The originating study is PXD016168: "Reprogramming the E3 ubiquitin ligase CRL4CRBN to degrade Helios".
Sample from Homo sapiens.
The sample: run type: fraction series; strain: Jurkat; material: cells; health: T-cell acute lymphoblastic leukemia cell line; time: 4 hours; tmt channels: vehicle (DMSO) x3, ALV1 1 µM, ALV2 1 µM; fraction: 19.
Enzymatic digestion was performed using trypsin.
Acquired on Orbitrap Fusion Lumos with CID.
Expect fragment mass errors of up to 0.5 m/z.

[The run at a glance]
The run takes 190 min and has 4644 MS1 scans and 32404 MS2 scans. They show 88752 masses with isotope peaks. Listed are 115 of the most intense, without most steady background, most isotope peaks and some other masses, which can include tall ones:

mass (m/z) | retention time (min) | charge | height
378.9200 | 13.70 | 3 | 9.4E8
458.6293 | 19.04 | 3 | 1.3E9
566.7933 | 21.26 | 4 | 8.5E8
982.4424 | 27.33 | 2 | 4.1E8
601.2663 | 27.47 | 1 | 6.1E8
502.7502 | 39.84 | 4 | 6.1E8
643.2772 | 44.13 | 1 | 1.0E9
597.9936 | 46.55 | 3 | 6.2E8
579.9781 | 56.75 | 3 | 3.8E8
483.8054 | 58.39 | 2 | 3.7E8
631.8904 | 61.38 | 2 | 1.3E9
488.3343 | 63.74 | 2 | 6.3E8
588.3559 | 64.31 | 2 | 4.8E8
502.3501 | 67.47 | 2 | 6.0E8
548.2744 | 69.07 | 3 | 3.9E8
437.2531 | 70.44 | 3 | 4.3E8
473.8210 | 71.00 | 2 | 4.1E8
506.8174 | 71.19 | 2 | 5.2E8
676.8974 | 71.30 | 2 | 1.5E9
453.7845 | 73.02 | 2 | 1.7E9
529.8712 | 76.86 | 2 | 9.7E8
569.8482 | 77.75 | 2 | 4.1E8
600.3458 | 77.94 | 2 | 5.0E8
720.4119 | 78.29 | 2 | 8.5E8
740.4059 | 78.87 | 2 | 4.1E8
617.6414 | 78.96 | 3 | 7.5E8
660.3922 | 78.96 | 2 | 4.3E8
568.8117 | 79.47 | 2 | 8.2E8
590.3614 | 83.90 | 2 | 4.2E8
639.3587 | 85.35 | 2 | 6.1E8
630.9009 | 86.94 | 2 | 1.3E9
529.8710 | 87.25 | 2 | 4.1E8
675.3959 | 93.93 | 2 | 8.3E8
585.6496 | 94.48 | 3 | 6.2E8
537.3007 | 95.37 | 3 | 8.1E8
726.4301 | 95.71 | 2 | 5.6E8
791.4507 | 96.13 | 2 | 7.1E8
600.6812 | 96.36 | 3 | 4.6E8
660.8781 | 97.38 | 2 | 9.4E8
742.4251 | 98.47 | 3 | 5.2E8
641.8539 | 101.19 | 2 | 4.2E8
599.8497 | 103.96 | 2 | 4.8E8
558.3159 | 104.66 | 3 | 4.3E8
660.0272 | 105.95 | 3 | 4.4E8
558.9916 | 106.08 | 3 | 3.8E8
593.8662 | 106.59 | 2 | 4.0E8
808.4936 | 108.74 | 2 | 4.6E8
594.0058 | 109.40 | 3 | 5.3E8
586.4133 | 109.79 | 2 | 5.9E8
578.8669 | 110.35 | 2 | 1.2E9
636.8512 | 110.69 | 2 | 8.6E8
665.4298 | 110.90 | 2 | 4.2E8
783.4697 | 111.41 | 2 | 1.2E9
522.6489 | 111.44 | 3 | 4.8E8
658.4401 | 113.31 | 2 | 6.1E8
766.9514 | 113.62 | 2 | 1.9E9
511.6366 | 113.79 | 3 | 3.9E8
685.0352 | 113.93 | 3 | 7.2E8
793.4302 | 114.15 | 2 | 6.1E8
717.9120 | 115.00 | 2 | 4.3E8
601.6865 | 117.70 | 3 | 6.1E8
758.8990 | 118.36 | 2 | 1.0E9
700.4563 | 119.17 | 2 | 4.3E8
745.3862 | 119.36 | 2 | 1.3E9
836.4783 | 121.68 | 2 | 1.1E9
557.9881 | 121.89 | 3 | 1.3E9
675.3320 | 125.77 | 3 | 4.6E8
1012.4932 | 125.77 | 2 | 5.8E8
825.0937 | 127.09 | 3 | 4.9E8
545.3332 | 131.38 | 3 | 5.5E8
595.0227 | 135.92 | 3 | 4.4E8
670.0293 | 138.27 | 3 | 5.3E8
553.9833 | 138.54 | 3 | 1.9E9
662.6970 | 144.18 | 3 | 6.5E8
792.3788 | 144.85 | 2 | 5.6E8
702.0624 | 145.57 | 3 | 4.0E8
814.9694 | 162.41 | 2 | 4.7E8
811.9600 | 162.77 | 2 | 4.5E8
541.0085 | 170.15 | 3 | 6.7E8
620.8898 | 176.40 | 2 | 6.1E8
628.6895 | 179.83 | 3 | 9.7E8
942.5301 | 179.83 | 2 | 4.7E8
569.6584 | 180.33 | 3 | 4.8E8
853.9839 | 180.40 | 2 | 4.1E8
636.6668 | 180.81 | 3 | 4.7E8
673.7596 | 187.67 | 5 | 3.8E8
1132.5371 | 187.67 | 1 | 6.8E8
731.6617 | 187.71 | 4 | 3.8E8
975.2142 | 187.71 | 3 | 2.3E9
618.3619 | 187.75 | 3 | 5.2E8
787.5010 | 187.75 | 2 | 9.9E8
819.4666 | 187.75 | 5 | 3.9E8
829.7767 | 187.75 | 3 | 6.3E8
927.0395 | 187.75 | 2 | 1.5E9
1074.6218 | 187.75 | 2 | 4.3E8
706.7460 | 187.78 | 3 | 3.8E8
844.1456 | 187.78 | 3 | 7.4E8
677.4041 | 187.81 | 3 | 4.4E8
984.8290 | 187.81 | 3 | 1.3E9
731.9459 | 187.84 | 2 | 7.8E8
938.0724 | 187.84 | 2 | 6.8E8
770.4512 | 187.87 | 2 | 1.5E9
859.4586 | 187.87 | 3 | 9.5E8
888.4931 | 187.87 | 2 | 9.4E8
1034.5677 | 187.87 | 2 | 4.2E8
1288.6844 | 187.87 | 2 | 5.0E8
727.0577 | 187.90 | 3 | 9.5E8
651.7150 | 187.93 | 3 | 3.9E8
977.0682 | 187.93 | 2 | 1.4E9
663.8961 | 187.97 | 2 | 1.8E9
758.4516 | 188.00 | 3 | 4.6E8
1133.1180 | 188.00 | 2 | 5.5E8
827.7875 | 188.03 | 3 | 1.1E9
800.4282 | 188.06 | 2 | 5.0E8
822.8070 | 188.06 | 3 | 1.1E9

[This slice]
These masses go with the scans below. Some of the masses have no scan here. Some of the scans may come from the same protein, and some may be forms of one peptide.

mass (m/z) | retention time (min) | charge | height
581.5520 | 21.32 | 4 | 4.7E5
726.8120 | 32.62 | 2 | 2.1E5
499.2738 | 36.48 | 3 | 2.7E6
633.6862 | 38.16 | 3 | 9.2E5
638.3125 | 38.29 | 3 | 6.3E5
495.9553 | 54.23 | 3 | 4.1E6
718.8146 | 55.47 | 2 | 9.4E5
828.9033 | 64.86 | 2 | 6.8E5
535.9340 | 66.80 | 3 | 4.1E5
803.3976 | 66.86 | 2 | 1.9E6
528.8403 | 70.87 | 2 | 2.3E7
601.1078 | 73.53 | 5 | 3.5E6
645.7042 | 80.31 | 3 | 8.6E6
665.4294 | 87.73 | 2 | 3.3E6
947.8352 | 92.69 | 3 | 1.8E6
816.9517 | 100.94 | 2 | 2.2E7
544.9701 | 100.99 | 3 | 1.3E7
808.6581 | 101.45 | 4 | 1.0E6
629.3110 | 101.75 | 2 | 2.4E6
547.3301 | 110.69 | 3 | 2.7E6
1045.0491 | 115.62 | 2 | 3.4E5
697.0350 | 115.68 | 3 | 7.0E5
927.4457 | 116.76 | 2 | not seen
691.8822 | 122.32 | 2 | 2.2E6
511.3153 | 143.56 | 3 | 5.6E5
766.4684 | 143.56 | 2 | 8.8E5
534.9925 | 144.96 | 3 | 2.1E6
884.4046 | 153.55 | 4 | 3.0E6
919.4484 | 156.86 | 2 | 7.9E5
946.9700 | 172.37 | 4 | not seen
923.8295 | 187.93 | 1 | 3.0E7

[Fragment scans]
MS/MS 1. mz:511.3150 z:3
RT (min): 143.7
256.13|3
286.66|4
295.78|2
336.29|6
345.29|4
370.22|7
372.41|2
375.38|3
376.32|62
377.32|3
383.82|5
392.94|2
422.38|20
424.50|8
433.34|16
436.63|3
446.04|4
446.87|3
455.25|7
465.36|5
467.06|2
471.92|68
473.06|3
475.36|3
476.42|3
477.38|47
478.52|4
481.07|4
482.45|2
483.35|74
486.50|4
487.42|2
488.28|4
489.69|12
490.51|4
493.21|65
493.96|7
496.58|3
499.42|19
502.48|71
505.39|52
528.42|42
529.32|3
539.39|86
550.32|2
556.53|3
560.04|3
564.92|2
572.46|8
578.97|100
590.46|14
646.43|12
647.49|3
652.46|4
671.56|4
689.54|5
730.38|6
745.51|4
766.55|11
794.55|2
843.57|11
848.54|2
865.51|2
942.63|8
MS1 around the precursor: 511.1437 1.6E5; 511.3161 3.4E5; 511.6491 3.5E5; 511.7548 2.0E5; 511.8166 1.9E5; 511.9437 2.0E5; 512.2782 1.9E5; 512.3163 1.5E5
Leading candidate: (tmt)-DNMVLAILGK(tmt)
Reliability: 95%
Other candidates: none in contention
Protein: Voltage-gated delayed rectifier potassium channel KCNH4 (KCNH4, Q9UQ05)
Fragment matches: y1 376.32; y2 433.34; y6 843.57; y6(2+) 422.38; y7 942.63; y7(2+) 471.92; b1 345.29; b3 590.46; b8(2+) 550.32; b9(2+) 578.97; y3-H2O 528.42; parent-H2O(3+) 505.39; y1 M+1 377.32; y3-H2O M+1 529.32

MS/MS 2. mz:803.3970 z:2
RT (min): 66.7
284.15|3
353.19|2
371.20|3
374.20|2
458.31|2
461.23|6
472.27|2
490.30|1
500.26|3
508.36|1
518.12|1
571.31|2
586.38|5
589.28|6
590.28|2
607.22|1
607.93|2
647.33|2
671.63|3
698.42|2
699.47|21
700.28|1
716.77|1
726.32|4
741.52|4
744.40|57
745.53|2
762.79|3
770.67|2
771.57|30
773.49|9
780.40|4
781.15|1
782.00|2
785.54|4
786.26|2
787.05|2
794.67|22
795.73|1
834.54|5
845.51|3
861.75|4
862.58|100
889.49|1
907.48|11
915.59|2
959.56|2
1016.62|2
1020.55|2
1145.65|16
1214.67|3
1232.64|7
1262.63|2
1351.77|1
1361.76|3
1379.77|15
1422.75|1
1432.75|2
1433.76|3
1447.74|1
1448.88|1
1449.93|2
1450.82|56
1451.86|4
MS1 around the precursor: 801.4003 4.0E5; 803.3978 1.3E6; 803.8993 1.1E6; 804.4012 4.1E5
Leading candidate: (tmt)-NNQLYPGESFAH
Reliability: 99%
Other candidates: none in contention
Protein: Mitochondrial ribonuclease P catalytic subunit (PRORP, O15091)
Fragment matches: y3 374.20; y4 461.23; y6 647.33; y7 744.40; y8 907.48; y9 1020.55; b3 586.38; b4 699.47; b5 862.58; b6 959.56; b7 1016.62; b8 1145.65; b9 1232.64; b10 1379.77; b11 1450.82; y7-H2O 726.32; b5-NH3 845.51; b9-H2O 1214.67; b10-H2O 1361.76; b11-NH3 1433.76; a5 834.54; parent-H2O(2+) 794.67; b4 M+1 700.28; y7 M+1 745.53; b11 M+1 1451.86

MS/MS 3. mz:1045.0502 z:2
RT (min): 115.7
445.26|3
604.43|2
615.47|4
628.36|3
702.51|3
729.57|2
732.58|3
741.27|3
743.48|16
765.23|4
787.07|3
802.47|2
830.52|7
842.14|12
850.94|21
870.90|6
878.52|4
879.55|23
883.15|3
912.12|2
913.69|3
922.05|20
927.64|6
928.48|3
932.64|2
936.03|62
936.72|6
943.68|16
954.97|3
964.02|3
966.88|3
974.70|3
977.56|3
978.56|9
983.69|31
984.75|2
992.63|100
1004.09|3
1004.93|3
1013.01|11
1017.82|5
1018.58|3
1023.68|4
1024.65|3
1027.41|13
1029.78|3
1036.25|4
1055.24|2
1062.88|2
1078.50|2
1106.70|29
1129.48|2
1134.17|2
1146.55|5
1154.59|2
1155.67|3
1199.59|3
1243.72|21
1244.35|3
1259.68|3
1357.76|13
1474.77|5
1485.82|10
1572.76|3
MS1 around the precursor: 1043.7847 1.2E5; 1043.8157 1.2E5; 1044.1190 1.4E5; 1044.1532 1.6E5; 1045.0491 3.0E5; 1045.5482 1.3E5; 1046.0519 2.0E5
Leading candidate: (tmt)-SQGLSQLYHNQSQGLLS
Reliability: 99%
Other candidates: none in contention
Protein: Eukaryotic translation initiation factor 4 gamma 2 (EIF4G2, P78344)
Fragment matches: y6 604.43; y7 732.58; y9 983.69; y10 1146.55; y11 1259.68; y13 1474.77; b2 445.26; b4 615.47; b5 702.51; b6 830.52; b7 943.68; b8 1106.70; b9 1243.72; b10 1357.76; b11 1485.82; b11(2+) 743.48; b12 1572.76; b13(2+) 850.94; b14(2+) 879.55; b15(2+) 936.03; b16(2+) 992.63; y10-NH3 1129.48; b13-H2O(2+) 842.14; a6 802.47; parent-H2O(2+) 1036.25; y9 M+1 984.75

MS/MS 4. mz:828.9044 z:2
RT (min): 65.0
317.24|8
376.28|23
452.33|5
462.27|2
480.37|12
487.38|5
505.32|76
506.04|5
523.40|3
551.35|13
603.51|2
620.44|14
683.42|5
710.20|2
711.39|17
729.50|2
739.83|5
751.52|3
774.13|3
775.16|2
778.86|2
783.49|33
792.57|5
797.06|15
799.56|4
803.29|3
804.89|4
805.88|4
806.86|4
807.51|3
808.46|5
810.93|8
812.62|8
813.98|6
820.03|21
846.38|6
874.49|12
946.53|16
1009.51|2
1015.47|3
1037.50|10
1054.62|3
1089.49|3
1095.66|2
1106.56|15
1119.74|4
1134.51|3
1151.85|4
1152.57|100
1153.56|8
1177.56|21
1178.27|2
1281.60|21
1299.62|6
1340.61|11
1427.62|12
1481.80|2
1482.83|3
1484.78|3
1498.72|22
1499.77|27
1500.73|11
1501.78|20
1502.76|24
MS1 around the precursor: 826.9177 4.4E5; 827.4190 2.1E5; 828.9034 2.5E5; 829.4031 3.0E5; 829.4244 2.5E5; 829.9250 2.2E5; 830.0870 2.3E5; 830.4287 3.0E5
Leading candidate: (tmt)-SYAC(cam)YYDEK(tmt)
Reliability: 99%
Other candidates: none in contention
Protein: Legumain (LGMN, Q99538)
Fragment matches: y1 376.28; y2 505.32; y3 620.44; y4 783.49; y5 946.53; y6 1106.56; y7 1177.56; y8 1340.61; b1 317.24; b2 480.37; b3 551.35; b4 711.39; b5 874.49; b6 1037.50; b7 1152.57; b8 1281.60; y2-H2O 487.38; y6-NH3 1089.49; b2-H2O 462.27; b7-H2O 1134.51; a2 452.33; a3 523.40; a4 683.42; a6 1009.51; parent-H2O(2+) 820.03; b7 M+1 1153.56

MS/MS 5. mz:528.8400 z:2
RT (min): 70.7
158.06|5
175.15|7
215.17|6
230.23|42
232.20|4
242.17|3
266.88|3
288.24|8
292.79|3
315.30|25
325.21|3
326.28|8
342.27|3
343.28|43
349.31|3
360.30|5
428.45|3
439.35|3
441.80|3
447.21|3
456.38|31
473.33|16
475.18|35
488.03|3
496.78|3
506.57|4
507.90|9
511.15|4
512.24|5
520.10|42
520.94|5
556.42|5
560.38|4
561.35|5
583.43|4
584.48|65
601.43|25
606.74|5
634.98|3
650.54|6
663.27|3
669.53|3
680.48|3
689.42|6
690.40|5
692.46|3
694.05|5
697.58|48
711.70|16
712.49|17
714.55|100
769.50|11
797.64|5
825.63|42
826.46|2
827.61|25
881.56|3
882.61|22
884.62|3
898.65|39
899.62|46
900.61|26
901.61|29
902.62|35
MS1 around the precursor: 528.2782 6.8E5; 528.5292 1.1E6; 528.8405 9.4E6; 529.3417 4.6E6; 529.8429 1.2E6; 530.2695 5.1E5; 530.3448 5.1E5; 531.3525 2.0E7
Leading candidate: (tmt)-ILQANIR
Reliability: 65%
Other candidates: none in contention
Protein: Neuronal PAS domain-containing protein 2 (NPAS2, Q99743), if the peptide is right
Fragment matches: y1 175.15; y2 288.24; y4 473.33; y5 601.43; y6 714.55; b1 343.28; b2 456.38; b3 584.48; b5 769.50; b6 882.61; a1 315.30; a2 428.45; a3 556.42; parent-H2O(2+) 520.10

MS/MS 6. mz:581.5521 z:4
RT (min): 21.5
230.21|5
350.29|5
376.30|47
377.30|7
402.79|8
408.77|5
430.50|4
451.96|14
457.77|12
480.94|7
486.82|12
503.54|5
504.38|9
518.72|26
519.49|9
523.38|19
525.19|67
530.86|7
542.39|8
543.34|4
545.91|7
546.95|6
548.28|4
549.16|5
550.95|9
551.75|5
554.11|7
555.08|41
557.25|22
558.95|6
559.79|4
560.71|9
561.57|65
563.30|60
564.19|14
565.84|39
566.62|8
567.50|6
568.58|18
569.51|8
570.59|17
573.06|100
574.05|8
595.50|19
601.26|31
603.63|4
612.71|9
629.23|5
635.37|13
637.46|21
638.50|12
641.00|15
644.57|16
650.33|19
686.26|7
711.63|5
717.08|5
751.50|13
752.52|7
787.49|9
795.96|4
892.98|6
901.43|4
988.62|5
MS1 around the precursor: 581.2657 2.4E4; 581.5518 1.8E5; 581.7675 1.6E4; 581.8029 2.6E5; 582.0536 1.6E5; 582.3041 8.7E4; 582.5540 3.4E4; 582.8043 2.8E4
Leading candidate: (tmt)-RAPSSVAHTSM(ox)SDNGGFK(tmt)
Reliability: 98%
Other candidates: none in contention
Protein: U5 small nuclear ribonucleoprotein TSSC4 (TSSC4, Q9Y5U2)
Fragment matches: y1 376.30; y2 523.38; y4 637.46; y5 751.50; y8(2+) 550.95; y14(3+) 561.57; b10(2+) 612.71; b11(3+) 457.77; b12(3+) 486.82; b13(3+) 525.19; b14(3+) 563.30; b16(3+) 601.26; b17(3+) 650.33; y1 M+1 377.30; y5 M+1 752.52

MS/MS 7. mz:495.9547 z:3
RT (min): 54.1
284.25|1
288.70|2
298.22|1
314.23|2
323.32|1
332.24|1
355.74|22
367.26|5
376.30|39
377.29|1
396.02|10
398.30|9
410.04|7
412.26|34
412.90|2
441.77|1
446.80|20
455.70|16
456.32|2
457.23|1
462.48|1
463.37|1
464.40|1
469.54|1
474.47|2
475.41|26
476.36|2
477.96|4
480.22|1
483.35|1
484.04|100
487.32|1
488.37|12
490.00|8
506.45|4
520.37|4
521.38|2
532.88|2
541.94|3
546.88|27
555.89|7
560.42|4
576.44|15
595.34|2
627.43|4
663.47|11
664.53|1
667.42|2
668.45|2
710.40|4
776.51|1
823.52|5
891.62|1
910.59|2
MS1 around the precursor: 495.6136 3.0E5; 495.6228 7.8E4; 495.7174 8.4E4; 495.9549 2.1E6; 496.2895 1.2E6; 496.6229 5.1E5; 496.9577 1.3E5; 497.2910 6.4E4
Leading candidate: (tmt)-HPMDLSTVK(tmt)
Reliability: 99%
Other candidates: none in contention
Protein: Bromodomain-containing protein 3 (BRD3, Q15059) (or a close relative)
Fragment matches: y1 376.30; y2 475.41; y3 576.44; y4 663.47; y6 891.62; y8(2+) 560.42; b1 367.26; b4 710.40; b4(2+) 355.74; b5 823.52; b5(2+) 412.26; b6 910.59; b6(2+) 455.70; b7(2+) 506.45; b8(2+) 555.89; b8-H2O(2+) 546.88; parent-H2O(3+) 490.00; y1 M+1 377.29; y2 M+1 476.36; y4 M+1 664.53

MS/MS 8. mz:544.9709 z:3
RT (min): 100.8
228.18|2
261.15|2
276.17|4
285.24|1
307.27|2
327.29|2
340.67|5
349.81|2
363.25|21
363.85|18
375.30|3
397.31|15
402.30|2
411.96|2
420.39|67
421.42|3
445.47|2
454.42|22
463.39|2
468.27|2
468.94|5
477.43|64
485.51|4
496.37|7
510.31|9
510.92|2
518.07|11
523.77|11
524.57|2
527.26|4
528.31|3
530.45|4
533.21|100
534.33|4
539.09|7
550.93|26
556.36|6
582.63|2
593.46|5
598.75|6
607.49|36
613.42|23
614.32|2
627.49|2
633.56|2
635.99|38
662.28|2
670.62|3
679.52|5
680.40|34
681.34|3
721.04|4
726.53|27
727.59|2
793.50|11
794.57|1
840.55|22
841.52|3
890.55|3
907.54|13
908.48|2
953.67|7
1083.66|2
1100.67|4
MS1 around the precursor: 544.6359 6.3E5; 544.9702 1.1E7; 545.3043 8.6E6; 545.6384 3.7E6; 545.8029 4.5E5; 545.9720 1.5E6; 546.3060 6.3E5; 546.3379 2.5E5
Leading candidate: (tmt)-PSAAGINLM(ox)IGSTR
Reliability: 99%
Other candidates: none in contention
Protein: ATP-dependent RNA helicase A (DHX9, Q08211)
Fragment matches: y2 276.17; y3 363.25; y4 420.39; y5 533.21; y6 680.40; y7 793.50; y7(2+) 397.31; y8 907.54; y8(2+) 454.42; y9(2+) 510.92; b1 327.29; b4 556.36; b5 613.42; b6 726.53; b6(2+) 363.85; b7 840.55; b8 953.67; b8(2+) 477.43; b9 1100.67; b9(2+) 550.93; b10(2+) 607.49; b11(2+) 635.99; b12(2+) 679.52; y8-NH3 890.55; y10-H2O(2+) 530.45; b9-NH3 1083.66; b12-H2O(2+) 670.62; b13-H2O(2+) 721.04; y4 M+1 421.42; y5 M+1 534.33; b5 M+1 614.32; y6 M+1 681.34; b6 M+1 727.59; y7 M+1 794.57; b7 M+1 841.52; y8 M+1 908.48

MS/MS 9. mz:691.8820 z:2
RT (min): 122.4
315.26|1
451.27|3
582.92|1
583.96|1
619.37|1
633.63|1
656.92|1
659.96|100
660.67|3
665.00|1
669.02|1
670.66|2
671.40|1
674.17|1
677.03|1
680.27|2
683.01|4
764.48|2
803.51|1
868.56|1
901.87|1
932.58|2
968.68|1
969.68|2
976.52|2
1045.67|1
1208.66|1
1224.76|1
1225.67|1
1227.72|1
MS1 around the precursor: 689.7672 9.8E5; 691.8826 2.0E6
Leading candidate: (tmt)-IM(ox)EAIELYR
Reliability: 90%
Other candidates: none in contention
Protein: WD repeat-containing protein 3 (WDR3, Q9UNX4)
Fragment matches: y3 451.27; y6 764.48; b5 803.51; b6 932.58; b8 1208.66; parent-H2O(2+) 683.01

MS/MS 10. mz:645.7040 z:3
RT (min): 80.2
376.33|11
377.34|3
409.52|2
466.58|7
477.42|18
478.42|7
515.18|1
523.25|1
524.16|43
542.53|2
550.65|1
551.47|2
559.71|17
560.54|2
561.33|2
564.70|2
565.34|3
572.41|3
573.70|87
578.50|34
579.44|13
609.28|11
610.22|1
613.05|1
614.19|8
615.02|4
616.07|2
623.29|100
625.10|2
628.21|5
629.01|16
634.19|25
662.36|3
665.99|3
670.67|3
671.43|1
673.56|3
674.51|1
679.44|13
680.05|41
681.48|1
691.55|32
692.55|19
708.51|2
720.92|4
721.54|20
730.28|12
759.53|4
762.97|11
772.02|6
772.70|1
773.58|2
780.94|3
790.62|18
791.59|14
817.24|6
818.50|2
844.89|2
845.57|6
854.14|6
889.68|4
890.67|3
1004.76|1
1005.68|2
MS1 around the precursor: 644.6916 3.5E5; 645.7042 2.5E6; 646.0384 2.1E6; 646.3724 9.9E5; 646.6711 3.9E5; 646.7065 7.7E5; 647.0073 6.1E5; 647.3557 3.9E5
Leading candidate: (tmt)-SLYSHNDVVLTTK(tmt)
Reliability: 99%
Other candidates: none in contention
Protein: DDB1- and CUL4-associated factor 10 (DCAF10, Q5QP82)
Fragment matches: y1 376.33; y2 477.42; y3 578.50; y4 691.55; y5 790.62; y6 889.68; y8(2+) 559.71; b7(2+) 524.16; b8(2+) 573.70; b9(2+) 623.29; b10(2+) 679.44; b11(2+) 730.28; y4-H2O 673.56; y1 M+1 377.34; y2 M+1 478.42; y3 M+1 579.44; y4-H2O M+1 674.51; y4 M+1 692.55

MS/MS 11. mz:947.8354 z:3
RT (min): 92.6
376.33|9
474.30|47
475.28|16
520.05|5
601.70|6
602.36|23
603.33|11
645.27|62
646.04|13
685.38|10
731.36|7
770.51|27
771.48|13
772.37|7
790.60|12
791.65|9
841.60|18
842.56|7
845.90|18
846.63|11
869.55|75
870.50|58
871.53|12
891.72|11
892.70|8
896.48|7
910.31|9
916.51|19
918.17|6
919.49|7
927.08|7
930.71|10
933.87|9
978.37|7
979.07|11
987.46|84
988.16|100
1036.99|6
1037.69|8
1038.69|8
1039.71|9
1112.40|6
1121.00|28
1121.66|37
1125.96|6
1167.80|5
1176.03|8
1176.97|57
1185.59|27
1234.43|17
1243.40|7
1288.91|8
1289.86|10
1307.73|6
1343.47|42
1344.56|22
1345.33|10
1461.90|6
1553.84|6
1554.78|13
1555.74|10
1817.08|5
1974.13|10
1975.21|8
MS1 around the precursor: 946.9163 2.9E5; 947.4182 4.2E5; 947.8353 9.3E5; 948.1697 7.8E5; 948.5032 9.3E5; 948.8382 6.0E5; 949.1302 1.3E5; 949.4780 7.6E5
Leading candidate: (tmt)-EDQPAVPGETQGDSYFTGK(tmt)K(tmt)
Reliability: 99%
Other candidates: none in contention
Protein: WD repeat-containing protein 3 (WDR3, Q9UNX4)
Fragment matches: y1 376.33; y3 790.60; y4 891.72; y5(2+) 520.05; y7 1288.91; y7(2+) 645.27; y11(2+) 845.90; y12(2+) 910.31; y14(2+) 987.46; y15(2+) 1036.99; y17(2+) 1121.00; b2 474.30; b3 602.36; b5 770.51; b6 869.55; b13 1553.84; a6 841.60; b2 M+1 475.28; b3 M+1 603.33; b5 M+1 771.48

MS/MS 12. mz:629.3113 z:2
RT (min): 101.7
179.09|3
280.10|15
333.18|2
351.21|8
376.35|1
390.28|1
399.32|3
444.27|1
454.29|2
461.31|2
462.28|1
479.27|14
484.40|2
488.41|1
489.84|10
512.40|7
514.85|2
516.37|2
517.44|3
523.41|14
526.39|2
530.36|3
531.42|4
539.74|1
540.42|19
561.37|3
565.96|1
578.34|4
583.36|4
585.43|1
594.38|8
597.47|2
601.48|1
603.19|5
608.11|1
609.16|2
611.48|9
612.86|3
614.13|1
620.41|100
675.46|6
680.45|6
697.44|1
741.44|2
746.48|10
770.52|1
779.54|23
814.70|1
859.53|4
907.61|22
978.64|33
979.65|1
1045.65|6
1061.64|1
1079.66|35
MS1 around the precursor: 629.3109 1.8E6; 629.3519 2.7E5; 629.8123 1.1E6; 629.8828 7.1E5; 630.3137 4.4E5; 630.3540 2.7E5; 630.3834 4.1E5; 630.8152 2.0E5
Leading candidate: (tmt)-TWYVQATC(cam)
Reliability: 99%
Other candidates: none in contention
Protein: ADP-ribosylation factor 5 (ARF5, P84085) (or a close relative)
Fragment matches: y1 179.09; y2 280.10; y3 351.21; y4 479.27; y5 578.34; b2 517.44; b3 680.45; b4 779.54; b5 907.61; b6 978.64; b7 1079.66; y3-H2O 333.18; y4-H2O 461.31; y5-NH3 561.37; b7-H2O 1061.64; parent-H2O(2+) 620.41; b6 M+1 979.65

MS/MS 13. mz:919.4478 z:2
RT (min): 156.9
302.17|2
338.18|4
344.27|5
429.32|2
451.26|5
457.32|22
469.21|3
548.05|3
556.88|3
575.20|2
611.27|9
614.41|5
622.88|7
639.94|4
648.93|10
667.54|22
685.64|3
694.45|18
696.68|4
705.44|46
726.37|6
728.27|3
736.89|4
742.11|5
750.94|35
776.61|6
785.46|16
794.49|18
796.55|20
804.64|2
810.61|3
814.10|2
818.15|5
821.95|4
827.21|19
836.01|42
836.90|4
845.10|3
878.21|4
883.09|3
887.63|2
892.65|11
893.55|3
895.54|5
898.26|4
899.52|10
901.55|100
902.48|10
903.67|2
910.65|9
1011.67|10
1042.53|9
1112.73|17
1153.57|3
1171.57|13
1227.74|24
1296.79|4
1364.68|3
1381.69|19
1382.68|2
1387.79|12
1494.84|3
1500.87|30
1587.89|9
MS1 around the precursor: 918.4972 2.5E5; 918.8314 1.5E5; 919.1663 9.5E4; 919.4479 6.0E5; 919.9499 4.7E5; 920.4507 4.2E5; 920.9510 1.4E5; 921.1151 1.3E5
Leading candidate: (tmt)-NLPIENTTDC(cam)LSTM
Reliability: 99%
Other candidates: none in contention
Protein: CYFIP-related Rac1 interactor B (CYRIB, Q9NUQ9)
Fragment matches: y3 338.18; y4 451.26; y5 611.27; y6 726.37; y9 1042.53; y10 1171.57; y12 1381.69; y13 1494.84; b1 344.27; b2 457.32; b4 667.54; b5 796.55; b6 910.65; b7 1011.67; b8 1112.73; b9 1227.74; b10 1387.79; b11 1500.87; b12 1587.89; y10-H2O 1153.57; y12-NH3 1364.68; b6-H2O 892.65; a2 429.32; y12 M+1 1382.68

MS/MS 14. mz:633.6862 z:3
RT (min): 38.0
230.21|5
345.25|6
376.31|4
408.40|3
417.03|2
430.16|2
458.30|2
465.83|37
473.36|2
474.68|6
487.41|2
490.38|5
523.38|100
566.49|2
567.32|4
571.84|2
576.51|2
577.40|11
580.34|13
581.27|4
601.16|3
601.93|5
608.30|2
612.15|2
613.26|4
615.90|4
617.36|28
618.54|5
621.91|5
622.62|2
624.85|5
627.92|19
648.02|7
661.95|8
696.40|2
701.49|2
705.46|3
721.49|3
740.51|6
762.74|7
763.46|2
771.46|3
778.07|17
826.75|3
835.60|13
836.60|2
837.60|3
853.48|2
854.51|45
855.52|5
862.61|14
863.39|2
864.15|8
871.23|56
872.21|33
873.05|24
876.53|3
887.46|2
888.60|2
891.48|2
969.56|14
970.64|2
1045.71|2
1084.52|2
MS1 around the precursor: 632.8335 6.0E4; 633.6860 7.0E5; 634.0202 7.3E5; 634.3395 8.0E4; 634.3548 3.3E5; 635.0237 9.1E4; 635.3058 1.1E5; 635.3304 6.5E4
Leading candidate: (tmt)-DIK(tmt)DDNYSNK(tmt)
Reliability: 99%
Other candidates: none in contention
Protein: Mitochondrial ribonuclease P catalytic subunit (PRORP, O15091)
Fragment matches: y1 376.31; y2 490.38; y3 577.40; y4 740.51; y5 854.51; y6 969.56; y7 1084.52; y8(2+) 721.49; y9(2+) 778.07; b1 345.25; b2 458.30; b3(2+) 408.40; b4(2+) 465.83; b5 1045.71; b5(2+) 523.38; b6(2+) 580.34; b7(2+) 661.95; b8(2+) 705.46; parent-H2O(3+) 627.92; y5 M+1 855.52; y6 M+1 970.64

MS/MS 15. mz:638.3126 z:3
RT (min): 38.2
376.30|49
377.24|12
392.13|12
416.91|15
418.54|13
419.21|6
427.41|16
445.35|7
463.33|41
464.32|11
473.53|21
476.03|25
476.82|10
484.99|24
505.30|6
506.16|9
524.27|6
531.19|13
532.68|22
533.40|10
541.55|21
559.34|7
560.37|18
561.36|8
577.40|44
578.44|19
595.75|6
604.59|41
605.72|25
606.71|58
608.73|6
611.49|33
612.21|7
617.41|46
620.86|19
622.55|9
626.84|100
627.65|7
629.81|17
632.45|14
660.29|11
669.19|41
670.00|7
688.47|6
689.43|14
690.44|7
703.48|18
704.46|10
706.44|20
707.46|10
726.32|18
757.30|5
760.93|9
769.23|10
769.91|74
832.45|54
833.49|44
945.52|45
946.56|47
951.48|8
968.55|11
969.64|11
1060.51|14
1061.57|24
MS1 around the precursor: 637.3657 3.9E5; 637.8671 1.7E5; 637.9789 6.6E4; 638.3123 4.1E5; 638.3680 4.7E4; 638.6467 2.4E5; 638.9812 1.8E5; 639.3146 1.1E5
Leading candidate: (tmt)-SDAEAEIDM(ox)ENSK(tmt)
Reliability: 99%
Other candidates: none in contention
Protein: Talin-2 (TLN2, Q9Y4G6)
Fragment matches: y1 376.30; y2 463.33; y3 577.40; y4 706.44; y5(2+) 427.41; y6 968.55; y6(2+) 484.99; y7(2+) 541.55; b5 703.48; b6 832.45; b6(2+) 416.91; b7 945.52; b7(2+) 473.53; b8 1060.51; b9(2+) 604.59; b10(2+) 669.19; y2-H2O 445.35; y3-H2O 559.34; y3-NH3 560.37; y4-H2O 688.47; y4-NH3 689.43; y6-NH3 951.48; y1 M+1 377.24; y2 M+1 464.32; y3-NH3 M+1 561.36; y3 M+1 578.44; y4-NH3 M+1 690.44; b5 M+1 704.46; y4 M+1 707.46

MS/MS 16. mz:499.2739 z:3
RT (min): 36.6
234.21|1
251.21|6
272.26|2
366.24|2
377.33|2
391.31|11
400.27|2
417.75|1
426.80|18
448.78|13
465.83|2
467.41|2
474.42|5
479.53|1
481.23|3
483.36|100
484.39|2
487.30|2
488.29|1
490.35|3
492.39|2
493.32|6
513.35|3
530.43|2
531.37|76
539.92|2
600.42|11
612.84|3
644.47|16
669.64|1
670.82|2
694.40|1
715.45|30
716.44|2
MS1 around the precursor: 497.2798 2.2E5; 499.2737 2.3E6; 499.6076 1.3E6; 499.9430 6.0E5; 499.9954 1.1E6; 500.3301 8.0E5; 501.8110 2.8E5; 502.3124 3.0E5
Leading candidate: (tmt)-SVDIHDSIQPR
Reliability: 99%
Other candidates: none in contention
Protein: Brefeldin A-inhibited guanine nucleotide-exchange protein 1 (ARFGEF1, Q9Y6D6)
Fragment matches: y2 272.26; y3 400.27; y5 600.42; y6 715.45; y7(2+) 426.80; y8(2+) 483.36; b3 531.37; b4 644.47; b5(2+) 391.31; b6(2+) 448.78; b7(2+) 492.39; b9(2+) 612.84; y8-H2O(2+) 474.42; b8-H2O(2+) 539.92; parent-H2O(3+) 493.32; y6 M+1 716.44

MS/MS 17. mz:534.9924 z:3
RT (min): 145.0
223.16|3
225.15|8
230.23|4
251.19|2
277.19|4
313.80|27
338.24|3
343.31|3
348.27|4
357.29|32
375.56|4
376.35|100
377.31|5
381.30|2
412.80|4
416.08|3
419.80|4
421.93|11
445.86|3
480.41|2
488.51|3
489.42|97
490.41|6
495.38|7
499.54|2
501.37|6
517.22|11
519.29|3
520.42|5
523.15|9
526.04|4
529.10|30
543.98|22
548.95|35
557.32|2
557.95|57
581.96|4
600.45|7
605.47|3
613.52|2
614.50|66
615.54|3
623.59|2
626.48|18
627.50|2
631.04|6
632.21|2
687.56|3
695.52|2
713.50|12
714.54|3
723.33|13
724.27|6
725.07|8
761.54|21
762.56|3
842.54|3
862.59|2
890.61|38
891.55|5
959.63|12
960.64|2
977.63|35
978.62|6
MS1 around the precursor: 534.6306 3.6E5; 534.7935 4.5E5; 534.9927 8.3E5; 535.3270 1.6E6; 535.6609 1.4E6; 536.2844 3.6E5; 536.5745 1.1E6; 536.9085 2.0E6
Leading candidate: (tmt)-LSALFESHIK(tmt)
Reliability: 99%
Other candidates: none in contention
Protein: Bromodomain and WD repeat-containing protein 3 (BRWD3, Q6RI45)
Fragment matches: y1 376.35; y2 489.42; y3 626.48; y3(2+) 313.80; y4 713.50; y4(2+) 357.29; y5 842.54; y5(2+) 421.93; y6(2+) 495.38; y9(2+) 631.04; b1 343.31; b3 501.37; b5 761.54; b5(2+) 381.30; b6 890.61; b6(2+) 445.86; b7 977.63; b8(2+) 557.95; y4-H2O 695.52; b7-H2O 959.63; b8-H2O(2+) 548.95; b4 or b9(2+) 614.50; parent-H2O(3+) 529.10; y1 M+1 377.31; y2 M+1 490.41; y3 M+1 627.50; y4 M+1 714.54; b5 M+1 762.56; b6 M+1 891.55; b7-H2O M+1 960.64; b7 M+1 978.62

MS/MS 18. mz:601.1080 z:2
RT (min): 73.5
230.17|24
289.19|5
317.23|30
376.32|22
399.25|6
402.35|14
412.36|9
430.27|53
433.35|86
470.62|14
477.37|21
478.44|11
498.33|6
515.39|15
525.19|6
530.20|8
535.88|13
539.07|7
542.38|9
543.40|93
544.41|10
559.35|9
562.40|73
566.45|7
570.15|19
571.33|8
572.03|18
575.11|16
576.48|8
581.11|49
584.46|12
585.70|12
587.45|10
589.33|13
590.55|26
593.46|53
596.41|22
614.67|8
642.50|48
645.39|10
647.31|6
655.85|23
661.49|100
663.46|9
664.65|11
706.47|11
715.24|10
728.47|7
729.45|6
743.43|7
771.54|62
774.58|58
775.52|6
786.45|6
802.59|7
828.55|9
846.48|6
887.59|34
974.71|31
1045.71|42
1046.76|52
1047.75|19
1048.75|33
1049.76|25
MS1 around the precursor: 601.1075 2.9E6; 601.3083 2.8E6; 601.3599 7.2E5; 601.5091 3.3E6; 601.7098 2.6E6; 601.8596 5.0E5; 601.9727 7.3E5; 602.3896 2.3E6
Leading candidate: no peptide assigned

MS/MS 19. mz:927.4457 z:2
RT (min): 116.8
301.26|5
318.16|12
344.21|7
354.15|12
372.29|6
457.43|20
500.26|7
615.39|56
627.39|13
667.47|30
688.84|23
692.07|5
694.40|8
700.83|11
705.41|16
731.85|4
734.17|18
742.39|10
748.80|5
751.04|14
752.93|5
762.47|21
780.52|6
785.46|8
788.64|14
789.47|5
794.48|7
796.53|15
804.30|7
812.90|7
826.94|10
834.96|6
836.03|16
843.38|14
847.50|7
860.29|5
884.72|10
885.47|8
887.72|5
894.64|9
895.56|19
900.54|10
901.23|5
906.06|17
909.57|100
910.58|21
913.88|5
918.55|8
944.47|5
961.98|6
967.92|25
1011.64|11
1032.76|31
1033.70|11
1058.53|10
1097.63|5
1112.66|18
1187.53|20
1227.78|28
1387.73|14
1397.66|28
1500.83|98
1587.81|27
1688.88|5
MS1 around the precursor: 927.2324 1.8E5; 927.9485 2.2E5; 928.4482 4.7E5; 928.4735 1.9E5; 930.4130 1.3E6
Against scan 13, this peptide measures about 16.00 Da heavier. Recurring here: scan 13's b5, b6, b7, b8, b9, b10, b11 and b12. Moved by the same mass: scan 13's y3 to 354.15, y5 to 627.39, y6 to 742.39, y9 to 1058.53, y10 to 1187.53.
Leading candidate: (tmt)-NLPIENTTDC(cam)LSTM(ox)
Reliability: 99%
Other candidates: none in contention
Protein: CYFIP-related Rac1 interactor B (CYRIB, Q9NUQ9)
Fragment matches: y3 354.15; y5 627.39; y6 742.39; y7 843.38; y8 944.47; y9 1058.53; y10 1187.53; y12 1397.66; b1 344.21; b2 457.43; b4 667.47; b5 796.53; b6 910.58; b7 1011.64; b8 1112.66; b9 1227.78; b10 1387.73; b11 1500.83; b12 1587.81; b13 1688.88; parent-H2O(2+) 918.55

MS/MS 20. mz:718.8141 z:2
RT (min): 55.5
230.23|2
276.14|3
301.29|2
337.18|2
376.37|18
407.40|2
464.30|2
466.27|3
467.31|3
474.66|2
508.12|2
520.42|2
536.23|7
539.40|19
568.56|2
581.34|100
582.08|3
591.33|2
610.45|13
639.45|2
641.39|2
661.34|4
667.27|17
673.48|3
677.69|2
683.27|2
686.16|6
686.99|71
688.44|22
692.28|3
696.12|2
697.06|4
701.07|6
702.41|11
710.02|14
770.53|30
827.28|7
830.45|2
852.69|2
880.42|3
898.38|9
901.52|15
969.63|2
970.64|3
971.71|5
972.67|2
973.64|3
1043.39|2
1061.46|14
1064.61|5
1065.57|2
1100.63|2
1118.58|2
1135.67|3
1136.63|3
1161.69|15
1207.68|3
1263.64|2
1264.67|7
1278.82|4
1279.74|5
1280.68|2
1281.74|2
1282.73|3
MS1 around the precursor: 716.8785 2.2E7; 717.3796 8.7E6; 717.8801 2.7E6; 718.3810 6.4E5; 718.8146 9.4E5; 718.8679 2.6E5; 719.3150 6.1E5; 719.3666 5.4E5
Leading candidate: DC(cam)PYMC(cam)AYK(tmt)
Reliability: 99%
Other candidates: none in contention
Protein: Phosphatidylinositol transfer protein alpha isoform (PITPNA, Q00169)
Fragment matches: y1 376.37; y2 539.40; y3 610.45; y4 770.53; y5 901.52; y6 1064.61; y7 1161.69; y7(2+) 581.34; y8(2+) 661.34; b2 276.14; b4 536.23; b5 667.27; b6 827.28; b7 898.38; b8 1061.46; b7-H2O 880.42; b8-H2O 1043.39; parent-H2O(2+) 710.02; y6 M+1 1065.57

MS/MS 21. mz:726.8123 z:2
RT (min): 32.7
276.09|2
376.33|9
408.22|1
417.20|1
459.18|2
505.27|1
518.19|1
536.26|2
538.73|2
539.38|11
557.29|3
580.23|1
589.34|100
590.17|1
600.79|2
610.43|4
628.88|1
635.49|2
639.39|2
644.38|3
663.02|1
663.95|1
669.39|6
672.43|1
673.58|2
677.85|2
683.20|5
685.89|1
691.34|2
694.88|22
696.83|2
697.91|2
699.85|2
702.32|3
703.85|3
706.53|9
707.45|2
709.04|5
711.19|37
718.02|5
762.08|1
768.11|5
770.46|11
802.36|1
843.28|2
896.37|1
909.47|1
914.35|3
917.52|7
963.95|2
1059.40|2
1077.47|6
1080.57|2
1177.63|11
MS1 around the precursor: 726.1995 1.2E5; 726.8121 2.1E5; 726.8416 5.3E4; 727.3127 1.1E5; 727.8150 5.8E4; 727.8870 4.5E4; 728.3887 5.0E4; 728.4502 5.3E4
Relative to scan 20, the neutral mass is about 16.00 Da heavier. Recurring here: scan 20's b4, y1, y2, y3 and y4. Shifted by that mass: that scan's b5 to 683.20, b7 to 914.35, b8 to 1077.47, y5 to 917.52, y7 to 1177.63.
Leading candidate: DC(cam)PYM(ox)C(cam)AYK(tmt)
Reliability: 99%
Other candidates: none in contention
Protein: Phosphatidylinositol transfer protein alpha isoform (PITPNA, Q00169)
Fragment matches: y1 376.33; y2 539.38; y3 610.43; y4 770.46; y5 917.52; y7 1177.63; y7(2+) 589.34; y8(2+) 669.39; b4 536.26; b5 683.20; b7 914.35; b8 1077.47; parent-H2O(2+) 718.02

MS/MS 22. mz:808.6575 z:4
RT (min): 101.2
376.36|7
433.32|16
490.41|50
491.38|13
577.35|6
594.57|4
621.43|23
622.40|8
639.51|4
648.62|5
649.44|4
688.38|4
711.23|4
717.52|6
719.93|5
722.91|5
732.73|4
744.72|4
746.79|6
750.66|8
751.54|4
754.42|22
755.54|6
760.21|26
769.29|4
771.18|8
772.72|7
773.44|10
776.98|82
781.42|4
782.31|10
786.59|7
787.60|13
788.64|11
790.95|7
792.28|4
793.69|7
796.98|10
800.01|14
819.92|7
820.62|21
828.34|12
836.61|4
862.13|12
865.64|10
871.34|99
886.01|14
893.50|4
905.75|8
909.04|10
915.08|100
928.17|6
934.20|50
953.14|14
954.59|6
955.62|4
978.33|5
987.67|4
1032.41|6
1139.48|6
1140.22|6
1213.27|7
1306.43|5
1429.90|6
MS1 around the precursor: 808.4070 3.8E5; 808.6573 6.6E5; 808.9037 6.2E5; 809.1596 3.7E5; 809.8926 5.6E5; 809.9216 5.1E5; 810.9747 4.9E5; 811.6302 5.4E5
Leading candidate: (tmt)-SNQLFN(deam)GHGGHIM(ox)PPTQSQFGEMGGK(tmt)
Reliability: 65%
Other candidates: (tmt)-SN(deam)QLFNGHGGHIM(ox)PPTQSQFGEMGGK(tmt) (confidence 5%)
Protein: Eukaryotic translation initiation factor 4 gamma 2 (EIF4G2, P78344), if the peptide is right
Fragment matches for the first candidate: y1 376.36; y2 433.32; y3 490.41; y4 621.43; y7 954.59; y13(2+) 796.98; b13(2+) 820.62; b19(3+) 760.21; b20(2+) 1213.27; b21(3+) 828.34; b22(2+) 1306.43; b22(3+) 871.34; b23(3+) 915.08; b24(3+) 934.20; b25(3+) 953.14; y23-H2O(3+) 886.01; y3 M+1 491.38; y4 M+1 622.40; y7 M+1 955.62

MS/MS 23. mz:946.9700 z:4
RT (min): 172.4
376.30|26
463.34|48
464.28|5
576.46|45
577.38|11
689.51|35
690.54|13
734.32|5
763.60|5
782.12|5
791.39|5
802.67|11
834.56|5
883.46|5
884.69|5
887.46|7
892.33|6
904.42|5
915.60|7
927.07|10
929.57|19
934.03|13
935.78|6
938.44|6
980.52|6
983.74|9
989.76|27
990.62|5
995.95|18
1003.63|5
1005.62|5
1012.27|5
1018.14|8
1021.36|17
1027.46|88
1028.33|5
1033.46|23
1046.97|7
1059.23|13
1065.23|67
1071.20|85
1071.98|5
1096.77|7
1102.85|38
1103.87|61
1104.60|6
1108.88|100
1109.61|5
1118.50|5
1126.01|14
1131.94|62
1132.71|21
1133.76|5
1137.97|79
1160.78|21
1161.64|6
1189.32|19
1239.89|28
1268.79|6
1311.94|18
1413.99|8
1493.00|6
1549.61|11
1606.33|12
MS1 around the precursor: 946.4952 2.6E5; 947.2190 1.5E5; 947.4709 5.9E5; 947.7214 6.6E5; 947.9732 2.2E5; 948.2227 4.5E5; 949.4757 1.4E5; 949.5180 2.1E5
Leading candidate: none found

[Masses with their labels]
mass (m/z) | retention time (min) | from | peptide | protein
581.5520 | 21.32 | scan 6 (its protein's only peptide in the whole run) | (tmt)-RAPSSVAHTSM(ox)SDNGGFK(tmt) | TSSC4 (rests on one peptide)
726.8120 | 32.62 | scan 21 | DC(cam)PYM(ox)C(cam)AYK(tmt) | PITPNA
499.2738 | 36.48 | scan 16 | (tmt)-SVDIHDSIQPR | ARFGEF1
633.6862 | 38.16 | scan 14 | (tmt)-DIK(tmt)DDNYSNK(tmt) | PRORP
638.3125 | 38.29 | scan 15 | (tmt)-SDAEAEIDM(ox)ENSK(tmt) | TLN2
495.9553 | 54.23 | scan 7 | (tmt)-HPMDLSTVK(tmt) | BRD3 (or a close relative)
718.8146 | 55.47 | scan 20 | DC(cam)PYMC(cam)AYK(tmt) | PITPNA
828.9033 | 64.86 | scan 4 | (tmt)-SYAC(cam)YYDEK(tmt) | LGMN
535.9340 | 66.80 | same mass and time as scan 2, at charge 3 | (tmt)-NNQLYPGESFAH | PRORP
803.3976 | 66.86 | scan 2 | (tmt)-NNQLYPGESFAH | PRORP
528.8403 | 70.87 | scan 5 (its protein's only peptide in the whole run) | (tmt)-ILQANIR (uncertain) | NPAS2, if the peptide is right (rests on one peptide)
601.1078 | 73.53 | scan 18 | unknown | -
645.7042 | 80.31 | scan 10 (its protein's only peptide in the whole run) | (tmt)-SLYSHNDVVLTTK(tmt) | DCAF10 (rests on one peptide)
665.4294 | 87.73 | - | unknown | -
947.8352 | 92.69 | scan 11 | (tmt)-EDQPAVPGETQGDSYFTGK(tmt)K(tmt) | WDR3
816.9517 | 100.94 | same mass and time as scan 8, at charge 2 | (tmt)-PSAAGINLM(ox)IGSTR | DHX9
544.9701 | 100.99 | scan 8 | (tmt)-PSAAGINLM(ox)IGSTR | DHX9
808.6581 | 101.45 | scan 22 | (tmt)-SNQLFN(deam)GHGGHIM(ox)PPTQSQFGEMGGK(tmt) (uncertain) | EIF4G2, if the peptide is right
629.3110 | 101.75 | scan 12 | (tmt)-TWYVQATC(cam) | ARF5 (or a close relative)
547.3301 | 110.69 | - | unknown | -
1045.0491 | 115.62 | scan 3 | (tmt)-SQGLSQLYHNQSQGLLS | EIF4G2
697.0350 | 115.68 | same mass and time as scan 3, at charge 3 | (tmt)-SQGLSQLYHNQSQGLLS | EIF4G2
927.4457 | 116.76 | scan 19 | (tmt)-NLPIENTTDC(cam)LSTM(ox) | CYRIB
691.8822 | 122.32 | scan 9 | (tmt)-IM(ox)EAIELYR | WDR3
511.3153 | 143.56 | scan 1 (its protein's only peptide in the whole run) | (tmt)-DNMVLAILGK(tmt) | KCNH4 (rests on one peptide)
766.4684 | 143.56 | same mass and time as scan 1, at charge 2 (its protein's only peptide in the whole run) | (tmt)-DNMVLAILGK(tmt) | KCNH4 (rests on one peptide)
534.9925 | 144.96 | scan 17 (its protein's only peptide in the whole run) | (tmt)-LSALFESHIK(tmt) | BRWD3 (rests on one peptide)
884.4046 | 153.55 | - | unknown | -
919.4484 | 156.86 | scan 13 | (tmt)-NLPIENTTDC(cam)LSTM | CYRIB
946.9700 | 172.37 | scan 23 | unknown | -
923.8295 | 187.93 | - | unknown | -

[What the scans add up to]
- Scans 2 and 14: 2 peptides of Mitochondrial ribonuclease P catalytic subunit (PRORP, O15091). These scans cover residues 291-300 and 310-321 of its 583 residues.
- Scans 9 and 11: 2 peptides of WD repeat-containing protein 3 (WDR3, Q9UNX4). These scans cover residues 730-749 and 760-768 of its 943 residues.